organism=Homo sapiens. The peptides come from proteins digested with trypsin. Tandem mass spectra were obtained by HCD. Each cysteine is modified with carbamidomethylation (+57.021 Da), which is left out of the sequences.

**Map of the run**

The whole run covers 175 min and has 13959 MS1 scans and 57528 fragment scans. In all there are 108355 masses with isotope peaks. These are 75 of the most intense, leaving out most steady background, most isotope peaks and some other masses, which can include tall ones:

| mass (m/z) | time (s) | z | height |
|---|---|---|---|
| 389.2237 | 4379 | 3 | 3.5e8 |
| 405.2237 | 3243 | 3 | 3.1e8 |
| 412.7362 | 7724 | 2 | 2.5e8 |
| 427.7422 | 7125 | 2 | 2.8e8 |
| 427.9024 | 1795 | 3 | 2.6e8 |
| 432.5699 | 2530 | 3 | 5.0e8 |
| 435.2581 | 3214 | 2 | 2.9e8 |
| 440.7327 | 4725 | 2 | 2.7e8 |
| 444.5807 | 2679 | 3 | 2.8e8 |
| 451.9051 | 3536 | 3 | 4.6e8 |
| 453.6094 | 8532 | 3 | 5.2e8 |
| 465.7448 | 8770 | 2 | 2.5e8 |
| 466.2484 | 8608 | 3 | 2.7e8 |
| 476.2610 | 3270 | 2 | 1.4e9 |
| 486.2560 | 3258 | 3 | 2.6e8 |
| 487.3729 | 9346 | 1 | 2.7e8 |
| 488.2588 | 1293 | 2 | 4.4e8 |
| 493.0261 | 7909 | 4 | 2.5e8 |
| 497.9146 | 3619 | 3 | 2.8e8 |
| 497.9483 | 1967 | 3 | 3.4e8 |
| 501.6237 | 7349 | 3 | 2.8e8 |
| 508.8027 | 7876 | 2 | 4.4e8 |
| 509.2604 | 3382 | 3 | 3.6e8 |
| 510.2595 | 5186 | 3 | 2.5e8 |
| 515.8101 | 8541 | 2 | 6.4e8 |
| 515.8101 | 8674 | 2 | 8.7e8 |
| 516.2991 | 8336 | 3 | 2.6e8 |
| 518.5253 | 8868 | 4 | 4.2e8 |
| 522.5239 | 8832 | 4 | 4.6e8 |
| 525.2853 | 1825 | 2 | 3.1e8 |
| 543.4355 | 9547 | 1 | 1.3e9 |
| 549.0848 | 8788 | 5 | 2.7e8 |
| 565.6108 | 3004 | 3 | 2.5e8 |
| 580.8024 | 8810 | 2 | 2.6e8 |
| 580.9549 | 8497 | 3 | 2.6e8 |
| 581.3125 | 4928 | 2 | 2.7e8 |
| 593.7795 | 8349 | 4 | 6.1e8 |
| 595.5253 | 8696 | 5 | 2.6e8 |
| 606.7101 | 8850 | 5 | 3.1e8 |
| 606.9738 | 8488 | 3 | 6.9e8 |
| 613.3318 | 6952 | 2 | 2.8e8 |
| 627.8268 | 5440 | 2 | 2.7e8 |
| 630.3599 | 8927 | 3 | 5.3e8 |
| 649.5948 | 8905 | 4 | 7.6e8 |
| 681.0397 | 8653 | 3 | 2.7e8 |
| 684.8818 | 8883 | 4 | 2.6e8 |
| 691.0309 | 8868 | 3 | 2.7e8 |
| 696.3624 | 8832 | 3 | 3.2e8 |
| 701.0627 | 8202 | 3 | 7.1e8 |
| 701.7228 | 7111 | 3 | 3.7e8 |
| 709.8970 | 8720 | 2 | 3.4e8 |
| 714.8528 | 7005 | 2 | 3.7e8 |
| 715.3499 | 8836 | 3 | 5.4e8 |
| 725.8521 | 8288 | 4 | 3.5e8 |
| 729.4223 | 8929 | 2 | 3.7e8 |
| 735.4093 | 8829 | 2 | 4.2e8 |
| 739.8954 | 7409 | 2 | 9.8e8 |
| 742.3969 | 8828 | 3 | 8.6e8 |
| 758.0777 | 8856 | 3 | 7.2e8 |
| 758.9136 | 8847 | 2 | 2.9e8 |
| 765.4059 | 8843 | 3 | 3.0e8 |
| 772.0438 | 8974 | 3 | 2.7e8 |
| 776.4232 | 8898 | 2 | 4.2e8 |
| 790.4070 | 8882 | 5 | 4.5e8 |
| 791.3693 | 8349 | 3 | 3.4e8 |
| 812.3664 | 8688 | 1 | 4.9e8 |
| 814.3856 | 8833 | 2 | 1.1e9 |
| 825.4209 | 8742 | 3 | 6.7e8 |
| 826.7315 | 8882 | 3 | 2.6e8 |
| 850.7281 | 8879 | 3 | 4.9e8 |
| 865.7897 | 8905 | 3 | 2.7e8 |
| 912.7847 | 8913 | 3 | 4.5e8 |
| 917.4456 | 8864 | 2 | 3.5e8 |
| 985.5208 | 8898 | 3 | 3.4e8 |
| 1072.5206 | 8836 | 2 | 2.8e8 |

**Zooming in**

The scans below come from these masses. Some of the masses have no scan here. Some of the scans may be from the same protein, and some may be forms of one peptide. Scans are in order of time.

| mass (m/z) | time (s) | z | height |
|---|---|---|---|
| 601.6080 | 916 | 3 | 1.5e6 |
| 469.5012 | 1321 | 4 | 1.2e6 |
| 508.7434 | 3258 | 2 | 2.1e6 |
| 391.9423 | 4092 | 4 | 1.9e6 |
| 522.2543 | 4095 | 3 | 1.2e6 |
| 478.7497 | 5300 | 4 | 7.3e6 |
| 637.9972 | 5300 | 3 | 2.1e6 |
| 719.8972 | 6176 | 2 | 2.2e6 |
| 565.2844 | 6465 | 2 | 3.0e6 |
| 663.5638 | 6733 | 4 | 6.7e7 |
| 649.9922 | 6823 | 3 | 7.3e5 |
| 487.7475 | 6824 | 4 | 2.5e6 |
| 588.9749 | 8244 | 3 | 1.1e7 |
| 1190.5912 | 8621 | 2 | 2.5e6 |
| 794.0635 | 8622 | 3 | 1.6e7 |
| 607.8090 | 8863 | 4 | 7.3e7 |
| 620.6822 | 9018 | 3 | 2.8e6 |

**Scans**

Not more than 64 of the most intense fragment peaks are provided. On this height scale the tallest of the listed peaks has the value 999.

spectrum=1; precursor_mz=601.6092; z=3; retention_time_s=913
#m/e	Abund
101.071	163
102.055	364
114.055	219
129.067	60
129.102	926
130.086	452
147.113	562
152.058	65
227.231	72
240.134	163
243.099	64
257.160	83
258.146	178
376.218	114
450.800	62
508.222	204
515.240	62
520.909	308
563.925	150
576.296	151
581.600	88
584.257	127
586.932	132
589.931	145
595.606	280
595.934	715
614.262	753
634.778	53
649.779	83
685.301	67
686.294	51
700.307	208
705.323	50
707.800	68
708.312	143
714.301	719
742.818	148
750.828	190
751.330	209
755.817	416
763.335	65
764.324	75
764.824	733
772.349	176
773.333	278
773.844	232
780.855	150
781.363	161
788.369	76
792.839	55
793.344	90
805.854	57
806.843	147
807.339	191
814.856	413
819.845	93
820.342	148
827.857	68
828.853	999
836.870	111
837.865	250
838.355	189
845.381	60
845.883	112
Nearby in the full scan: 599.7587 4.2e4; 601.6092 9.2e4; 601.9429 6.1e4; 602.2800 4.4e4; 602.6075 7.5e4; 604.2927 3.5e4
Interpreted peaks: {"imm Q": 101.07, "imm E": 102.06, "b1": 114.06, "y1-H2O": 129.10, "y1-NH3": 130.09, "y1": 147.11, "b2": 243.10, "y2-H2O": 257.16, "y2-NH3": 258.15, "y3": 376.22, "b9++": 508.22, "y14+++": 520.91, "y15+++": 563.93, "y5": 576.30, "parent-H2O+++": 595.61, "parent-NH3+++": 595.93, "b11++": 614.26, "b12++": 649.78, "b13++": 714.30, "b14-H2O++": 755.82, "b14++": 764.82, "y14-NH3++": 772.35, "y14++": 780.86, "y14++ 13C": 781.36, "y7": 788.37, "b15-H2O++": 819.85, "b15-NH3++": 820.34, "b15++": 828.85, "y15-NH3++": 836.87, "y15++": 845.38, "y15++ 13C": 845.88}
Assignment: (ac)-AEGGGCRERPDAETQK [99%]
Protein: Ubiquitin carboxyl-terminal hydrolase 4 (USP4, Q13107)

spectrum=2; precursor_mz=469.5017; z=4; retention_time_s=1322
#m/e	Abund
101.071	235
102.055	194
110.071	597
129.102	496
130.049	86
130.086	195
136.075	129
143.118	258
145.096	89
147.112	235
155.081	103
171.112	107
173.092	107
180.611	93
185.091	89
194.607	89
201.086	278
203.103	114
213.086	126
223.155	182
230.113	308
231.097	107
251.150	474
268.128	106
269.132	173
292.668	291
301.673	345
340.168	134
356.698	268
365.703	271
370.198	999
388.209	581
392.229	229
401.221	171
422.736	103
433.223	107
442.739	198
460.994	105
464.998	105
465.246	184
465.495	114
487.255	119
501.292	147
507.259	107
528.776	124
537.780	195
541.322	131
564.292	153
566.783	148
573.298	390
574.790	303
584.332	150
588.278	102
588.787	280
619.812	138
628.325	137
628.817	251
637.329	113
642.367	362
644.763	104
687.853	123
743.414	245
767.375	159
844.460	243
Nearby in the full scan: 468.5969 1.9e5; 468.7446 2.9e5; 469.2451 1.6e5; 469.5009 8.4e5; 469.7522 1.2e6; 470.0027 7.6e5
Interpreted peaks: {"imm Q": 101.07, "imm E": 102.06, "imm H": 110.07, "y1-H2O": 129.10, "y1-NH3": 130.09, "AT-CO internal": 145.10, "y1": 147.11, "AT-H2O internal": 155.08, "AT internal": 173.09, "TT-H2O internal": 185.09, "b3++": 194.61, "TT internal": 203.10, "TE-H2O internal": 213.09, "a2": 223.16, "TQ internal": 230.11, "TE internal": 231.10, "b2": 251.15, "b5-H2O++": 292.67, "b5++": 301.67, "b6-H2O++": 356.70, "b6++": 365.70, "b3-H2O": 370.20, "b3": 388.21, "b7++": 401.22, "y7++": 422.74, "b8-H2O++": 442.74, "parent-H2O++++": 465.00, "parent-NH3++++": 465.25, "parent-NH3++++ 13C": 465.50, "y8++": 487.26, "b4": 501.29, "b9-H2O++": 507.26, "y9-H2O++": 528.78, "y9++": 537.78, "y4": 541.32, "y10-H2O++": 564.29, "y10++": 573.30, "b5-H2O": 584.33, "y11-H2O++": 628.33, "y11-NH3++": 628.82, "y11++": 637.33, "y5": 642.37, "y12++": 687.85, "y6": 743.41, "y7": 844.46}
Assignment: HIHITQATETTTTRHK [99%]
Protein: Clathrin interactor 1 (CLINT1, Q14677)

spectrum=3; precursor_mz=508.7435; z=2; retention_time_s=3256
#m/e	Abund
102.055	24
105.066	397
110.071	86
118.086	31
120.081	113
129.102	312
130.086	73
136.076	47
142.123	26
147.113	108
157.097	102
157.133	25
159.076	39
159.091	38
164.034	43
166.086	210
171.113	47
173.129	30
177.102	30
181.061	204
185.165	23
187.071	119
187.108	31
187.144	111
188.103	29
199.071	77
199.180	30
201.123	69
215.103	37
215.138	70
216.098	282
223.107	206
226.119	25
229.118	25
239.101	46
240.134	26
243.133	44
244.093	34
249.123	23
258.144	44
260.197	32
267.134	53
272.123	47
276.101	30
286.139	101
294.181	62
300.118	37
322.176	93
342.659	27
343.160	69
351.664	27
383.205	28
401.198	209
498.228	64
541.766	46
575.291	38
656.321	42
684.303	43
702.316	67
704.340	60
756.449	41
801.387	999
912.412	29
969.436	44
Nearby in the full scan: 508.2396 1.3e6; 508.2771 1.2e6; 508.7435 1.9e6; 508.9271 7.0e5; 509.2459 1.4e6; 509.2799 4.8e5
Interpreted peaks: {"imm E": 102.06, "y1": 118.09, "imm W": 159.09, "a2": 188.10, "b2-NH3": 199.07, "b2": 216.10, "PER internal": 383.21, "y6++": 401.20, "PERD internal": 498.23, "y4": 575.29, "y5": 704.34, "y6": 801.39, "y7-NH3": 912.41}
Assignment: SQPERDWV [95%]
Protein: Probable ATP-dependent RNA helicase DDX17 (DDX17, Q92841)

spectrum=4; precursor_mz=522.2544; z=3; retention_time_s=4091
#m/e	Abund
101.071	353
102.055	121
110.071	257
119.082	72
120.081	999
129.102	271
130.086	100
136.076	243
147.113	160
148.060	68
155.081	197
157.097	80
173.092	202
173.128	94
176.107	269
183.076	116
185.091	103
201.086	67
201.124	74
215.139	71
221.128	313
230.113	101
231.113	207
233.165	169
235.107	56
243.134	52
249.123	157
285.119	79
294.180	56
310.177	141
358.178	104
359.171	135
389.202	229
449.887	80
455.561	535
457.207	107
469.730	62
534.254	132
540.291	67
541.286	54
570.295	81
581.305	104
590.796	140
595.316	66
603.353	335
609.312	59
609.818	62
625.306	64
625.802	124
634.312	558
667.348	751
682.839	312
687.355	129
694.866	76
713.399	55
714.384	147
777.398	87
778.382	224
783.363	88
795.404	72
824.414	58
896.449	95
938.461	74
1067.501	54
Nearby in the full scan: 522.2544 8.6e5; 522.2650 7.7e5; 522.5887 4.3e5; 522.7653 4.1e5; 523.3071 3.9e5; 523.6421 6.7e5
Interpreted peaks: {"a1": 102.06, "imm H": 110.07, "imm F": 120.08, "y1": 148.06, "a2": 173.09, "b2-H2O": 183.08, "b2": 201.09, "y2": 285.12, "y11+++": 455.56, "y7++": 469.73, "y8++": 534.25, "y4": 540.29, "y9++": 590.80, "y10-H2O++": 625.31, "y10-NH3++": 625.80, "y10++": 634.31, "y11++": 682.84, "y5": 687.36, "y6": 824.41, "y7": 938.46, "y8": 1067.50}
Assignment: EAPSIENHFRVHE [99%]
Protein: Mitochondrial protein C2orf69 (C2orf69, Q8N8R5)

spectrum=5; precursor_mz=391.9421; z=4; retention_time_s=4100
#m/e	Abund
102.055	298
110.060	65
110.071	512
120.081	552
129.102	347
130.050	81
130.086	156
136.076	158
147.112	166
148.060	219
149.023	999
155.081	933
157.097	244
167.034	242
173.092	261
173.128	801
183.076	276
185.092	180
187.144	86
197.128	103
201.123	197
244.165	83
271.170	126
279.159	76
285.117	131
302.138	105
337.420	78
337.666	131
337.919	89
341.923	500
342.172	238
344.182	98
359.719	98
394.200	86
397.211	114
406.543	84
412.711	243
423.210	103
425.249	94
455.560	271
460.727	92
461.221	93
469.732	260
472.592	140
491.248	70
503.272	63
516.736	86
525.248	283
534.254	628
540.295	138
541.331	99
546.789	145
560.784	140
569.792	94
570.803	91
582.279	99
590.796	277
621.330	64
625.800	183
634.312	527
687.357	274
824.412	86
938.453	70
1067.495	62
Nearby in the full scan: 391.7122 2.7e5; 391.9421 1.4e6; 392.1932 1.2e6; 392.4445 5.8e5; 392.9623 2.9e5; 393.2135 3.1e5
Same neutral mass as scan 4, in a different charge state and at about the same time. Shared peaks include scan 4's y6, y7, y7++, y8, y8++, y9++, y10++ and y11+++.
Interpreted peaks: {"a1": 102.06, "imm H": 110.07, "imm F": 120.08, "y1-H2O": 130.05, "y1": 148.06, "PS-CO internal": 157.10, "a2": 173.09, "SI-CO internal": 173.13, "b2-H2O": 183.08, "PS internal": 185.09, "SI internal": 201.12, "y2": 285.12, "y11++++": 341.92, "y11++++ 13C": 342.17, "y5++": 344.18, "y9+++": 394.20, "y6++": 412.71, "y10+++": 423.21, "y11+++": 455.56, "y7-H2O++": 460.73, "y7-NH3++": 461.22, "y7++": 469.73, "y8-H2O++": 525.25, "y8++": 534.25, "b10-H2O++": 582.28, "y9++": 590.80, "y10-NH3++": 625.80, "y10++": 634.31, "y5": 687.36, "y6": 824.41, "y7": 938.45, "y8": 1067.50}
Assignment: EAPSIENHFRVHE [99%]
Protein: Mitochondrial protein C2orf69 (C2orf69, Q8N8R5)

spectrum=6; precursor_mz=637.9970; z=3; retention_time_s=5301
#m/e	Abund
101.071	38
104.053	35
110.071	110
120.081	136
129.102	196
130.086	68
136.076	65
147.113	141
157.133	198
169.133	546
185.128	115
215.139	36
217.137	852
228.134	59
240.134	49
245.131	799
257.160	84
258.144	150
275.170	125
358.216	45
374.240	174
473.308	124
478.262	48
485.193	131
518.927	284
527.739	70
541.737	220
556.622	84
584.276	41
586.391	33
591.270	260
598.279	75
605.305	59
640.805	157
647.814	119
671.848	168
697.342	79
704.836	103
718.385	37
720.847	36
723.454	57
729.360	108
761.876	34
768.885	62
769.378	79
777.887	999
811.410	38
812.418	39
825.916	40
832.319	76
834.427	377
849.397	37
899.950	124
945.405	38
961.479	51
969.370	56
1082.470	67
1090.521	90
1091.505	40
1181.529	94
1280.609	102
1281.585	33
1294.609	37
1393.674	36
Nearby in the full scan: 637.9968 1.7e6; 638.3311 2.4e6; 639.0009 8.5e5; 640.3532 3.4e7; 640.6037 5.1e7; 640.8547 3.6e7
Interpreted peaks: {"imm Q": 101.07, "imm M": 104.05, "imm H": 110.07, "y1-H2O": 129.10, "y1-NH3": 130.09, "y1": 147.11, "a2": 217.14, "VQ internal": 228.13, "b2": 245.13, "y2-H2O": 257.16, "y2-NH3": 258.14, "y2": 275.17, "b3": 358.22, "y3": 374.24, "y4": 473.31, "y13+++": 518.93, "y14+++": 556.62, "y5": 586.39, "y11++": 671.85, "y12-NH3++": 720.85, "y6": 723.45, "y12++": 729.36, "y13-H2O++": 768.89, "y13-NH3++": 769.38, "y13++": 777.89, "y14-NH3++": 825.92, "y14++": 834.43, "y15++": 899.95}
Assignment: LMLPDTCRSDHIVVQK [99%]
Protein: AP-3 complex subunit beta-2 (AP3B2, Q13367)

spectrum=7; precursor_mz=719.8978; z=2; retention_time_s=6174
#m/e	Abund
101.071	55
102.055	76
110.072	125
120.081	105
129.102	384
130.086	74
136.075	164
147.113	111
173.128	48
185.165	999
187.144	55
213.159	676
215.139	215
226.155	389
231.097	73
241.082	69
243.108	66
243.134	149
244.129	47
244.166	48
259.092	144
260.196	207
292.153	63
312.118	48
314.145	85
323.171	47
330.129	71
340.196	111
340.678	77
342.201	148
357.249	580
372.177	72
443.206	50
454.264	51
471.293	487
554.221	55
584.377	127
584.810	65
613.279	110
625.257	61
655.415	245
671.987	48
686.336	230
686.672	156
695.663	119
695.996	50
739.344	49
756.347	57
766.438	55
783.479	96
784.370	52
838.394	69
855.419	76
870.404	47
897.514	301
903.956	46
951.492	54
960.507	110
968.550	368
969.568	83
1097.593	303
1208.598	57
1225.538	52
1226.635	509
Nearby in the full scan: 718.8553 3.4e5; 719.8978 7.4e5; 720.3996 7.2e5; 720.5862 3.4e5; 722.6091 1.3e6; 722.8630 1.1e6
Interpreted peaks: {"imm Q": 101.07, "imm E": 102.06, "a2": 185.17, "b2": 213.16, "LE-CO internal": 215.14, "PK internal": 226.16, "EE-CO internal": 231.10, "EE-H2O internal": 241.08, "NQ internal": 243.11, "LE internal": 243.13, "EE internal": 259.09, "y2": 260.20, "EEA-H2O internal": 312.12, "ANQ internal": 314.15, "EEA internal": 330.13, "NPK internal": 340.20, "b3": 342.20, "y3": 357.25, "LEE internal": 372.18, "y4-NH3": 454.26, "y4": 471.29, "y5": 584.38, "y6": 655.42, "y7-NH3": 766.44, "y7": 783.48, "b8-NH3": 838.39, "b8": 855.42, "y8": 897.51, "y9": 968.55, "y10": 1097.59, "y11": 1226.64}
Assignment: VLEEANQAINPKL [99%]
Protein: Probable ATP-dependent RNA helicase DDX17 (DDX17, Q92841)

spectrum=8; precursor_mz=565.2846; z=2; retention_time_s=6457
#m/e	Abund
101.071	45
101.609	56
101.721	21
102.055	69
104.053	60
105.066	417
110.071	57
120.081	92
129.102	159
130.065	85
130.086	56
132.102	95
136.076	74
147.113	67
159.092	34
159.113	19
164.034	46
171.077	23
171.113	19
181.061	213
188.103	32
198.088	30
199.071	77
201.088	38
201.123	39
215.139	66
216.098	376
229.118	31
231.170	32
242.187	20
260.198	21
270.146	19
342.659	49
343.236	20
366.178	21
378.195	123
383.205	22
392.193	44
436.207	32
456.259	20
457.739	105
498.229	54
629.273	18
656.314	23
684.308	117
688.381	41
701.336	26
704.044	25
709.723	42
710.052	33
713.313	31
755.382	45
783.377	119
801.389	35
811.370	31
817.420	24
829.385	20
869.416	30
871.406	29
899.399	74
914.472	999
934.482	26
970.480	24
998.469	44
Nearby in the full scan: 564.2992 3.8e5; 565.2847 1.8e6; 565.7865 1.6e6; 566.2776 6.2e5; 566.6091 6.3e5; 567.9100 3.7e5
Against scan 3, the neutral mass is about 113.08 Da heavier. Recurring here: scan 3's b2. Moved by the same mass, divided by the ion's charge: that scan's y1 to 231.17 (y2 here), y4 to 688.38 (y5 here), y5 to 817.42 (y6 here), y6 to 914.47 (y7 here), y6++ to 457.74 (y7++ here).
Interpreted peaks: {"imm Q": 101.07, "imm E": 102.06, "y1": 132.10, "imm W": 159.09, "a2": 188.10, "b2-H2O": 198.09, "b2-NH3": 199.07, "b2": 216.10, "y2": 231.17, "PER internal": 383.21, "y7++": 457.74, "PERD internal": 498.23, "PERDW internal": 684.31, "y5": 688.38, "PERDWV internal": 783.38, "y6": 817.42, "a7": 871.41, "b7": 899.40, "y7": 914.47, "a8": 970.48, "b8": 998.47}
Assignment: SQPERDWVL [99%]
Protein: Probable ATP-dependent RNA helicase DDX17 (DDX17, Q92841)

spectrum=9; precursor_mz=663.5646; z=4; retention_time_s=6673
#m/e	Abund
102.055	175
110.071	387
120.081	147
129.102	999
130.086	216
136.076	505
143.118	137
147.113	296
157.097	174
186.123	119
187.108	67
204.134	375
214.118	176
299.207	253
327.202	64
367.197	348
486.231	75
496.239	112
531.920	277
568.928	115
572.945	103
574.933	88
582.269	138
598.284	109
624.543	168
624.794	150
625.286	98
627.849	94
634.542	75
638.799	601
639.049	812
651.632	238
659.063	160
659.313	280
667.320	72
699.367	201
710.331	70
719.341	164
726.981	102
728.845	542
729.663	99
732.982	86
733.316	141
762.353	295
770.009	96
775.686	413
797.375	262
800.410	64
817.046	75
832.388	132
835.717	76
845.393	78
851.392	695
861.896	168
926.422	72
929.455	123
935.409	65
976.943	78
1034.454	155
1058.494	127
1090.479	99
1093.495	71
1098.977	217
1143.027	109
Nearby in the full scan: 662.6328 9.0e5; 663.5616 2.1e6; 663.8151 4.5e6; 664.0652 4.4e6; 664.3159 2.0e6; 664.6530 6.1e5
Interpreted peaks: nothing assigned
Assignment: unknown

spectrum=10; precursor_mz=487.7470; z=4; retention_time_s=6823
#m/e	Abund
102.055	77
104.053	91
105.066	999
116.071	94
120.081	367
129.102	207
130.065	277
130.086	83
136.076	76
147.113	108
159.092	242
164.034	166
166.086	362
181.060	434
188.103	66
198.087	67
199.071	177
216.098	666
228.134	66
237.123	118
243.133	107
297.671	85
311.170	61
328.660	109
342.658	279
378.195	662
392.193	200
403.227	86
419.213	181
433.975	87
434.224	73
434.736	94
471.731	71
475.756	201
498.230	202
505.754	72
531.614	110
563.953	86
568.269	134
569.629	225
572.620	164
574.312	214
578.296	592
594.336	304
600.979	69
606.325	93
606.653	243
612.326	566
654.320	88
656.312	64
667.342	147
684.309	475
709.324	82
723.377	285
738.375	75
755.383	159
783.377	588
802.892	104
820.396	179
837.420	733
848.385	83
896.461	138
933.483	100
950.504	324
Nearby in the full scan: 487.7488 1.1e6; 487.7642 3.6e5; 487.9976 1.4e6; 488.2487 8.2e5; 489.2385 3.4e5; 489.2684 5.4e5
Interpreted peaks: {"imm E": 102.06, "imm F": 120.08, "y1-H2O": 129.10, "y1-NH3": 130.09, "y1": 147.11, "imm W": 159.09, "a2": 188.10, "b2-H2O": 198.09, "b2-NH3": 199.07, "b2": 216.10, "y5++": 297.67, "y7++": 419.21, "y14++++": 433.98, "y14++++ 13C": 434.22, "y8++": 475.76, "PERD internal": 498.23, "y14+++": 578.30, "y5": 594.34, "PERDW internal": 684.31, "y6": 723.38, "PERDWV internal": 783.38, "y7-NH3": 820.40, "y7": 837.42, "y8-NH3": 933.48, "y8": 950.50}
Assignment: SQPERDWVLNEFRSGK [90%]
Protein: Probable ATP-dependent RNA helicase DDX17 (DDX17, Q92841)

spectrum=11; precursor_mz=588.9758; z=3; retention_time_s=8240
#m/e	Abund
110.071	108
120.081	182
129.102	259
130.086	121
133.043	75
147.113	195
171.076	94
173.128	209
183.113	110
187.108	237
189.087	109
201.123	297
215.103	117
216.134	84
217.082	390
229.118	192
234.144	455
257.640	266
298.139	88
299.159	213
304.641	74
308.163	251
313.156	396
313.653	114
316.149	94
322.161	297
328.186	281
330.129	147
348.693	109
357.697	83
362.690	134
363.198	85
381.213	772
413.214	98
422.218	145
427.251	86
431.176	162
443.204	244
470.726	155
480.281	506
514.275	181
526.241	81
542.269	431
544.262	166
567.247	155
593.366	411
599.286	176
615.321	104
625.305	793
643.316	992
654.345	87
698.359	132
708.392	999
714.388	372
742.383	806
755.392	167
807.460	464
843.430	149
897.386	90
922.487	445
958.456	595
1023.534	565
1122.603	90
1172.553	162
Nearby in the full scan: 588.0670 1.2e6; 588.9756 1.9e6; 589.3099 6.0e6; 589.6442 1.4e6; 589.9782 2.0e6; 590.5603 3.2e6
Interpreted peaks: {"imm F": 120.08, "y1-H2O": 129.10, "y1-NH3": 130.09, "y1": 147.11, "VT-CO internal": 173.13, "VT-H2O internal": 183.11, "DV-CO internal": 187.11, "TD-CO internal": 189.09, "VT internal": 201.12, "DV internal": 215.10, "y2-H2O": 216.13, "TD internal": 217.08, "DI internal": 229.12, "y2": 234.14, "VTD-H2O internal": 298.14, "b6-H2O++": 313.16, "VTD internal": 316.15, "b6++": 322.16, "VDI internal": 328.19, "DVD internal": 330.13, "b7-H2O++": 362.69, "y3-H2O": 363.20, "y3": 381.21, "b8-H2O++": 413.21, "b8++": 422.22, "VDIV internal": 427.25, "TDVD internal": 431.18, "b4": 443.20, "b9-H2O++": 470.73, "y4": 480.28, "a5": 514.28, "b5": 542.27, "y5": 593.37, "a6": 615.32, "b6-H2O": 625.31, "b6": 643.32, "y6": 708.39, "a7": 714.39, "b7": 742.38, "y7": 807.46, "b8": 843.43, "y8": 922.49, "b9": 958.46, "y9": 1023.53, "y10": 1122.60, "b11": 1172.55}
Assignment: DGRNVTVTDVDIVFSK [99%]
Protein: Tubulin polymerization-promoting protein (TPPP, O94811)

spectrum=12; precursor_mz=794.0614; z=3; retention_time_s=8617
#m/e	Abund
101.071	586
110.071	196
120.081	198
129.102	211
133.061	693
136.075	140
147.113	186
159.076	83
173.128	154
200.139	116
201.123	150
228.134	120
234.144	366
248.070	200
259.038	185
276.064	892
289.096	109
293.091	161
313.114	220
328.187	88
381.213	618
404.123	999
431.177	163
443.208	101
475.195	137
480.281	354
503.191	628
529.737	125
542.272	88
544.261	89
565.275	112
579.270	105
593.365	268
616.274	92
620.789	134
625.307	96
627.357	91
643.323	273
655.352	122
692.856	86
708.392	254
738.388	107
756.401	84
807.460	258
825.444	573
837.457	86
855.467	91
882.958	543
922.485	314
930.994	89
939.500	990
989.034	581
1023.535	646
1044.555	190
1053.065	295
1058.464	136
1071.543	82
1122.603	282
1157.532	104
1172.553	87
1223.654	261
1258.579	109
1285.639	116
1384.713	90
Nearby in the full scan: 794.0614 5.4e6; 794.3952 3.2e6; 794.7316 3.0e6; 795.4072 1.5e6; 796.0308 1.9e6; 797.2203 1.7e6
Relative to scan 11, this peptide measures about 615.26 Da heavier. Recurring here: scan 11's y3, y4, y5, y6, y7, y8, y9 and y10. Shifted by that mass: scan 11's b4 to 1058.46 (b9 here), b5 to 1157.53 (b10 here), b6 to 1258.58 (b11 here).
Interpreted peaks: {"imm Q": 101.07, "imm F": 120.08, "y1-H2O": 129.10, "y1": 147.11, "VT-CO internal": 173.13, "QV-CO internal": 200.14, "VT internal": 201.12, "QV internal": 228.13, "y2": 234.14, "a2": 248.07, "b2": 276.06, "CQ internal": 289.10, "VID internal": 328.19, "y3": 381.21, "b3": 404.12, "TDVD internal": 431.18, "a4": 475.20, "y4": 480.28, "b4": 503.19, "b9++": 529.74, "b10++": 579.27, "y5": 593.37, "b5": 616.27, "b11-H2O++": 620.79, "y6": 708.39, "y7": 807.46, "y15++": 825.44, "y16++": 882.96, "y8": 922.49, "y17-NH3++": 930.99, "y17++": 939.50, "y18++": 989.03, "y9": 1023.54, "y19-NH3++": 1044.56, "y19++": 1053.07, "b9": 1058.46, "y10": 1122.60, "b10": 1157.53, "y11": 1223.65, "b11": 1258.58}
Assignment: DCQVIDGRNVTVTDVDIVFSK [99%]
Protein: Tubulin polymerization-promoting protein (TPPP, O94811)

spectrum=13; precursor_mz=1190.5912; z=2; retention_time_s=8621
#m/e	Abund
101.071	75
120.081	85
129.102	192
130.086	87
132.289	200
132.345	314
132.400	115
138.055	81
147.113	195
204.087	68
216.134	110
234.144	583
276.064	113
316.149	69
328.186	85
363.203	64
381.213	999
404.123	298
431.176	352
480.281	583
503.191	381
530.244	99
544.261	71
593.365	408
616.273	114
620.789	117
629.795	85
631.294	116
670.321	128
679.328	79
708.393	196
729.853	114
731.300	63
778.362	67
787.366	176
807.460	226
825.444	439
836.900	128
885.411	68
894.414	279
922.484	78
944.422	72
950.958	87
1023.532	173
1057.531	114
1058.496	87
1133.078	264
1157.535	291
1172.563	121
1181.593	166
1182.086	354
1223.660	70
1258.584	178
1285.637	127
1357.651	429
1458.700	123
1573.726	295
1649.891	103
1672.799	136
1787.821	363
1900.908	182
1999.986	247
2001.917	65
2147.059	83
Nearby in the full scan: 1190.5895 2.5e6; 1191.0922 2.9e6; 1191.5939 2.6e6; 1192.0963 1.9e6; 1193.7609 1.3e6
Same neutral mass as scan 12, at another charge and at about the same time. Shared peaks include scan 12's y4, y5, y6, y7, y8, y9, y11 and y15++.
Interpreted peaks: {"imm Q": 101.07, "imm F": 120.08, "y1-H2O": 129.10, "y1-NH3": 130.09, "y1": 147.11, "y2-H2O": 216.13, "y2": 234.14, "b2": 276.06, "VTD internal": 316.15, "VID internal": 328.19, "y3-H2O": 363.20, "y3": 381.21, "b3": 404.12, "TDVD internal": 431.18, "y4": 480.28, "b4": 503.19, "y5": 593.37, "b5": 616.27, "b11-H2O++": 620.79, "b11++": 629.80, "b12-H2O++": 670.32, "b12++": 679.33, "y6": 708.39, "b13++": 729.85, "b6": 731.30, "b14-H2O++": 778.36, "b14++": 787.37, "y7": 807.46, "y15++": 825.44, "b15++": 836.90, "b16-H2O++": 885.41, "b16++": 894.41, "y8": 922.48, "b8": 944.42, "b17++": 950.96, "y9": 1023.53, "y20++": 1133.08, "b10": 1157.54, "parent-H2O++": 1181.59, "parent-NH3++": 1182.09, "y11": 1223.66, "b11": 1258.58, "b12": 1357.65, "b13": 1458.70, "b14": 1573.73, "y15": 1649.89, "b15": 1672.80, "b16": 1787.82, "b17": 1900.91, "b18": 1999.99, "b19": 2147.06}
Assignment: DCQVIDGRNVTVTDVDIVFSK [99%]
Protein: Tubulin polymerization-promoting protein (TPPP, O94811)

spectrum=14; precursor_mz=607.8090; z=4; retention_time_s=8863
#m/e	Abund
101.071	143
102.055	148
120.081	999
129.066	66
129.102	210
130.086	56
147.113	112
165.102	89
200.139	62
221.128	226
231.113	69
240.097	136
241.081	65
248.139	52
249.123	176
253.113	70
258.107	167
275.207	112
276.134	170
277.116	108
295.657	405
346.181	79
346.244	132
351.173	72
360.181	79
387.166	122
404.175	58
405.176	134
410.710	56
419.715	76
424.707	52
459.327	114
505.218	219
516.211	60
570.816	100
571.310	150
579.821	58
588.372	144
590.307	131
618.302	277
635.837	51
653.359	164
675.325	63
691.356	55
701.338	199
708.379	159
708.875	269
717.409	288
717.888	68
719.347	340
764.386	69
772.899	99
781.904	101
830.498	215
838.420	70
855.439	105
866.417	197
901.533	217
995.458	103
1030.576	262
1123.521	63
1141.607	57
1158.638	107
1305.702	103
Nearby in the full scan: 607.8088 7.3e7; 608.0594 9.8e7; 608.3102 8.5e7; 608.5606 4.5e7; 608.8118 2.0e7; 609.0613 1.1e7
Interpreted peaks: {"imm Q": 101.07, "imm E": 102.06, "imm F": 120.08, "y1-H2O": 129.10, "y1-NH3": 130.09, "y1": 147.11, "AK internal": 200.14, "TF-CO internal": 221.13, "TF-H2O internal": 231.11, "EQ-H2O internal": 240.10, "QF-CO internal": 248.14, "TF internal": 249.12, "b4++": 253.11, "EQ internal": 258.11, "y2": 275.21, "QF internal": 276.13, "FE internal": 277.12, "y3": 346.24, "b6-H2O++": 351.17, "b6++": 360.18, "FEQ-H2O internal": 387.17, "FEQ internal": 405.18, "b7-H2O++": 424.71, "y4": 459.33, "b4": 505.22, "y10-H2O++": 570.82, "y10-NH3++": 571.31, "y10++": 579.82, "y5": 588.37, "a5": 590.31, "b5": 618.30, "y11++": 653.36, "a6": 691.36, "b6-H2O": 701.34, "y12-H2O++": 708.38, "y12-NH3++": 708.88, "y6": 717.41, "b6": 719.35, "y13-H2O++": 772.90, "y13++": 781.90, "y7": 830.50, "a7": 838.42, "y14++": 855.44, "b7": 866.42, "y8": 901.53, "b8": 995.46, "y9": 1030.58, "b9": 1123.52, "y10-NH3": 1141.61, "y10": 1158.64, "y11": 1305.70}
Assignment: SCRTITFEQFQEALEELAKK [99%]
Protein: Tubulin polymerization-promoting protein (TPPP, O94811)

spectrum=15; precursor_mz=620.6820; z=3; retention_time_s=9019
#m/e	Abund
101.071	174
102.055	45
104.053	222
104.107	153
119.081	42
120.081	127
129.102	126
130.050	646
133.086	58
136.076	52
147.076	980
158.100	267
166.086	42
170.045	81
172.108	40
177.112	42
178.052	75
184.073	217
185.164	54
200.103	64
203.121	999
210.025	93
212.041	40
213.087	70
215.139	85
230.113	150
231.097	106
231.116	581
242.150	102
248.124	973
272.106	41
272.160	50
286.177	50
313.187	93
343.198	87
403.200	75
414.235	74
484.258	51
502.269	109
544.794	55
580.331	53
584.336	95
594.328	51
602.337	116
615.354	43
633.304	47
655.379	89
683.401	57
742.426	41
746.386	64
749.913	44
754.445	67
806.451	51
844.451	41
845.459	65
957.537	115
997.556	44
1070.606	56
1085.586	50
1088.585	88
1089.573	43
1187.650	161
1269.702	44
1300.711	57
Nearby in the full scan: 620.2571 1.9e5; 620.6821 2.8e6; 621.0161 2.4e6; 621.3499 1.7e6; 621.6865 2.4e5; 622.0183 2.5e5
Interpreted peaks: {"imm Q": 101.07, "imm M": 104.05, "y1-NH3": 130.05, "y1": 147.08, "QA-CO internal": 172.11, "QA internal": 200.10, "a2": 203.12, "LT internal": 215.14, "y2-H2O": 230.11, "y2-NH3": 231.10, "b2": 231.12, "IQ internal": 242.15, "y2": 248.12, "IGT internal": 272.16, "ALT internal": 286.18, "IQA internal": 313.19, "y3-H2O": 343.20, "IGTM internal": 403.20, "y4-H2O": 414.24, "b5-H2O": 484.26, "b5": 502.27, "b10++": 544.79, "b11++": 594.33, "b6": 633.30, "y6-H2O": 655.38, "b7": 746.39, "y14-H2O++": 749.91, "y7-H2O": 754.45, "y15-H2O++": 806.45, "b8": 845.46, "y9-H2O": 997.56, "b10": 1088.59, "b11": 1187.65}
Assignment: MVIGTMLVKDVIQALTQ [99%]
Protein: AP-3 complex subunit beta-2 (AP3B2, Q13367)

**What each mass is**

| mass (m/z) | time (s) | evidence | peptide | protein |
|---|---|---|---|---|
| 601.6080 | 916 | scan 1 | (ac)-AEGGGCRERPDAETQK | USP4 |
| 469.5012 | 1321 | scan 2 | HIHITQATETTTTRHK | CLINT1 |
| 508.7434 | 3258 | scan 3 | SQPERDWV | DDX17 |
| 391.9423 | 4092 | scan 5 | EAPSIENHFRVHE | C2orf69 |
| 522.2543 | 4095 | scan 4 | EAPSIENHFRVHE | C2orf69 |
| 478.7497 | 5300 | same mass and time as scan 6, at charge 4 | LMLPDTCRSDHIVVQK | AP3B2 |
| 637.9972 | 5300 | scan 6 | LMLPDTCRSDHIVVQK | AP3B2 |
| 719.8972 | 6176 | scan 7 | VLEEANQAINPKL | DDX17 |
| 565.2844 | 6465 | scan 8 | SQPERDWVL | DDX17 |
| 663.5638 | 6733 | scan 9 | unassigned | - |
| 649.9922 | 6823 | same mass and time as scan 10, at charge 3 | SQPERDWVLNEFRSGK | DDX17 |
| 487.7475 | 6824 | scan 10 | SQPERDWVLNEFRSGK | DDX17 |
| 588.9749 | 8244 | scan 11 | DGRNVTVTDVDIVFSK | TPPP |
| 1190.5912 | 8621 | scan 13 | DCQVIDGRNVTVTDVDIVFSK | TPPP |
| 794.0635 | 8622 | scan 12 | DCQVIDGRNVTVTDVDIVFSK | TPPP |
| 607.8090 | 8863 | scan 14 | SCRTITFEQFQEALEELAKK | TPPP |
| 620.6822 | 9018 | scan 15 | MVIGTMLVKDVIQALTQ | AP3B2 |

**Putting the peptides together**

- Scans 3, 7, 8 and 10: 4 peptides of Probable ATP-dependent RNA helicase DDX17 (DDX17, Q92841). These scans cover residues 453-468 and 536-548 of its 729 residues.
- Scans 6 and 15: 2 peptides of AP-3 complex subunit beta-2 (AP3B2, Q13367). These scans cover residues 999-1014 and 1066-1082 of its 1082 residues.
- Scans 11, 12, 13 and 14: 3 peptides of Tubulin polymerization-promoting protein (TPPP, O94811). These scans cover residues 82-102 and 107-126 of its 219 residues.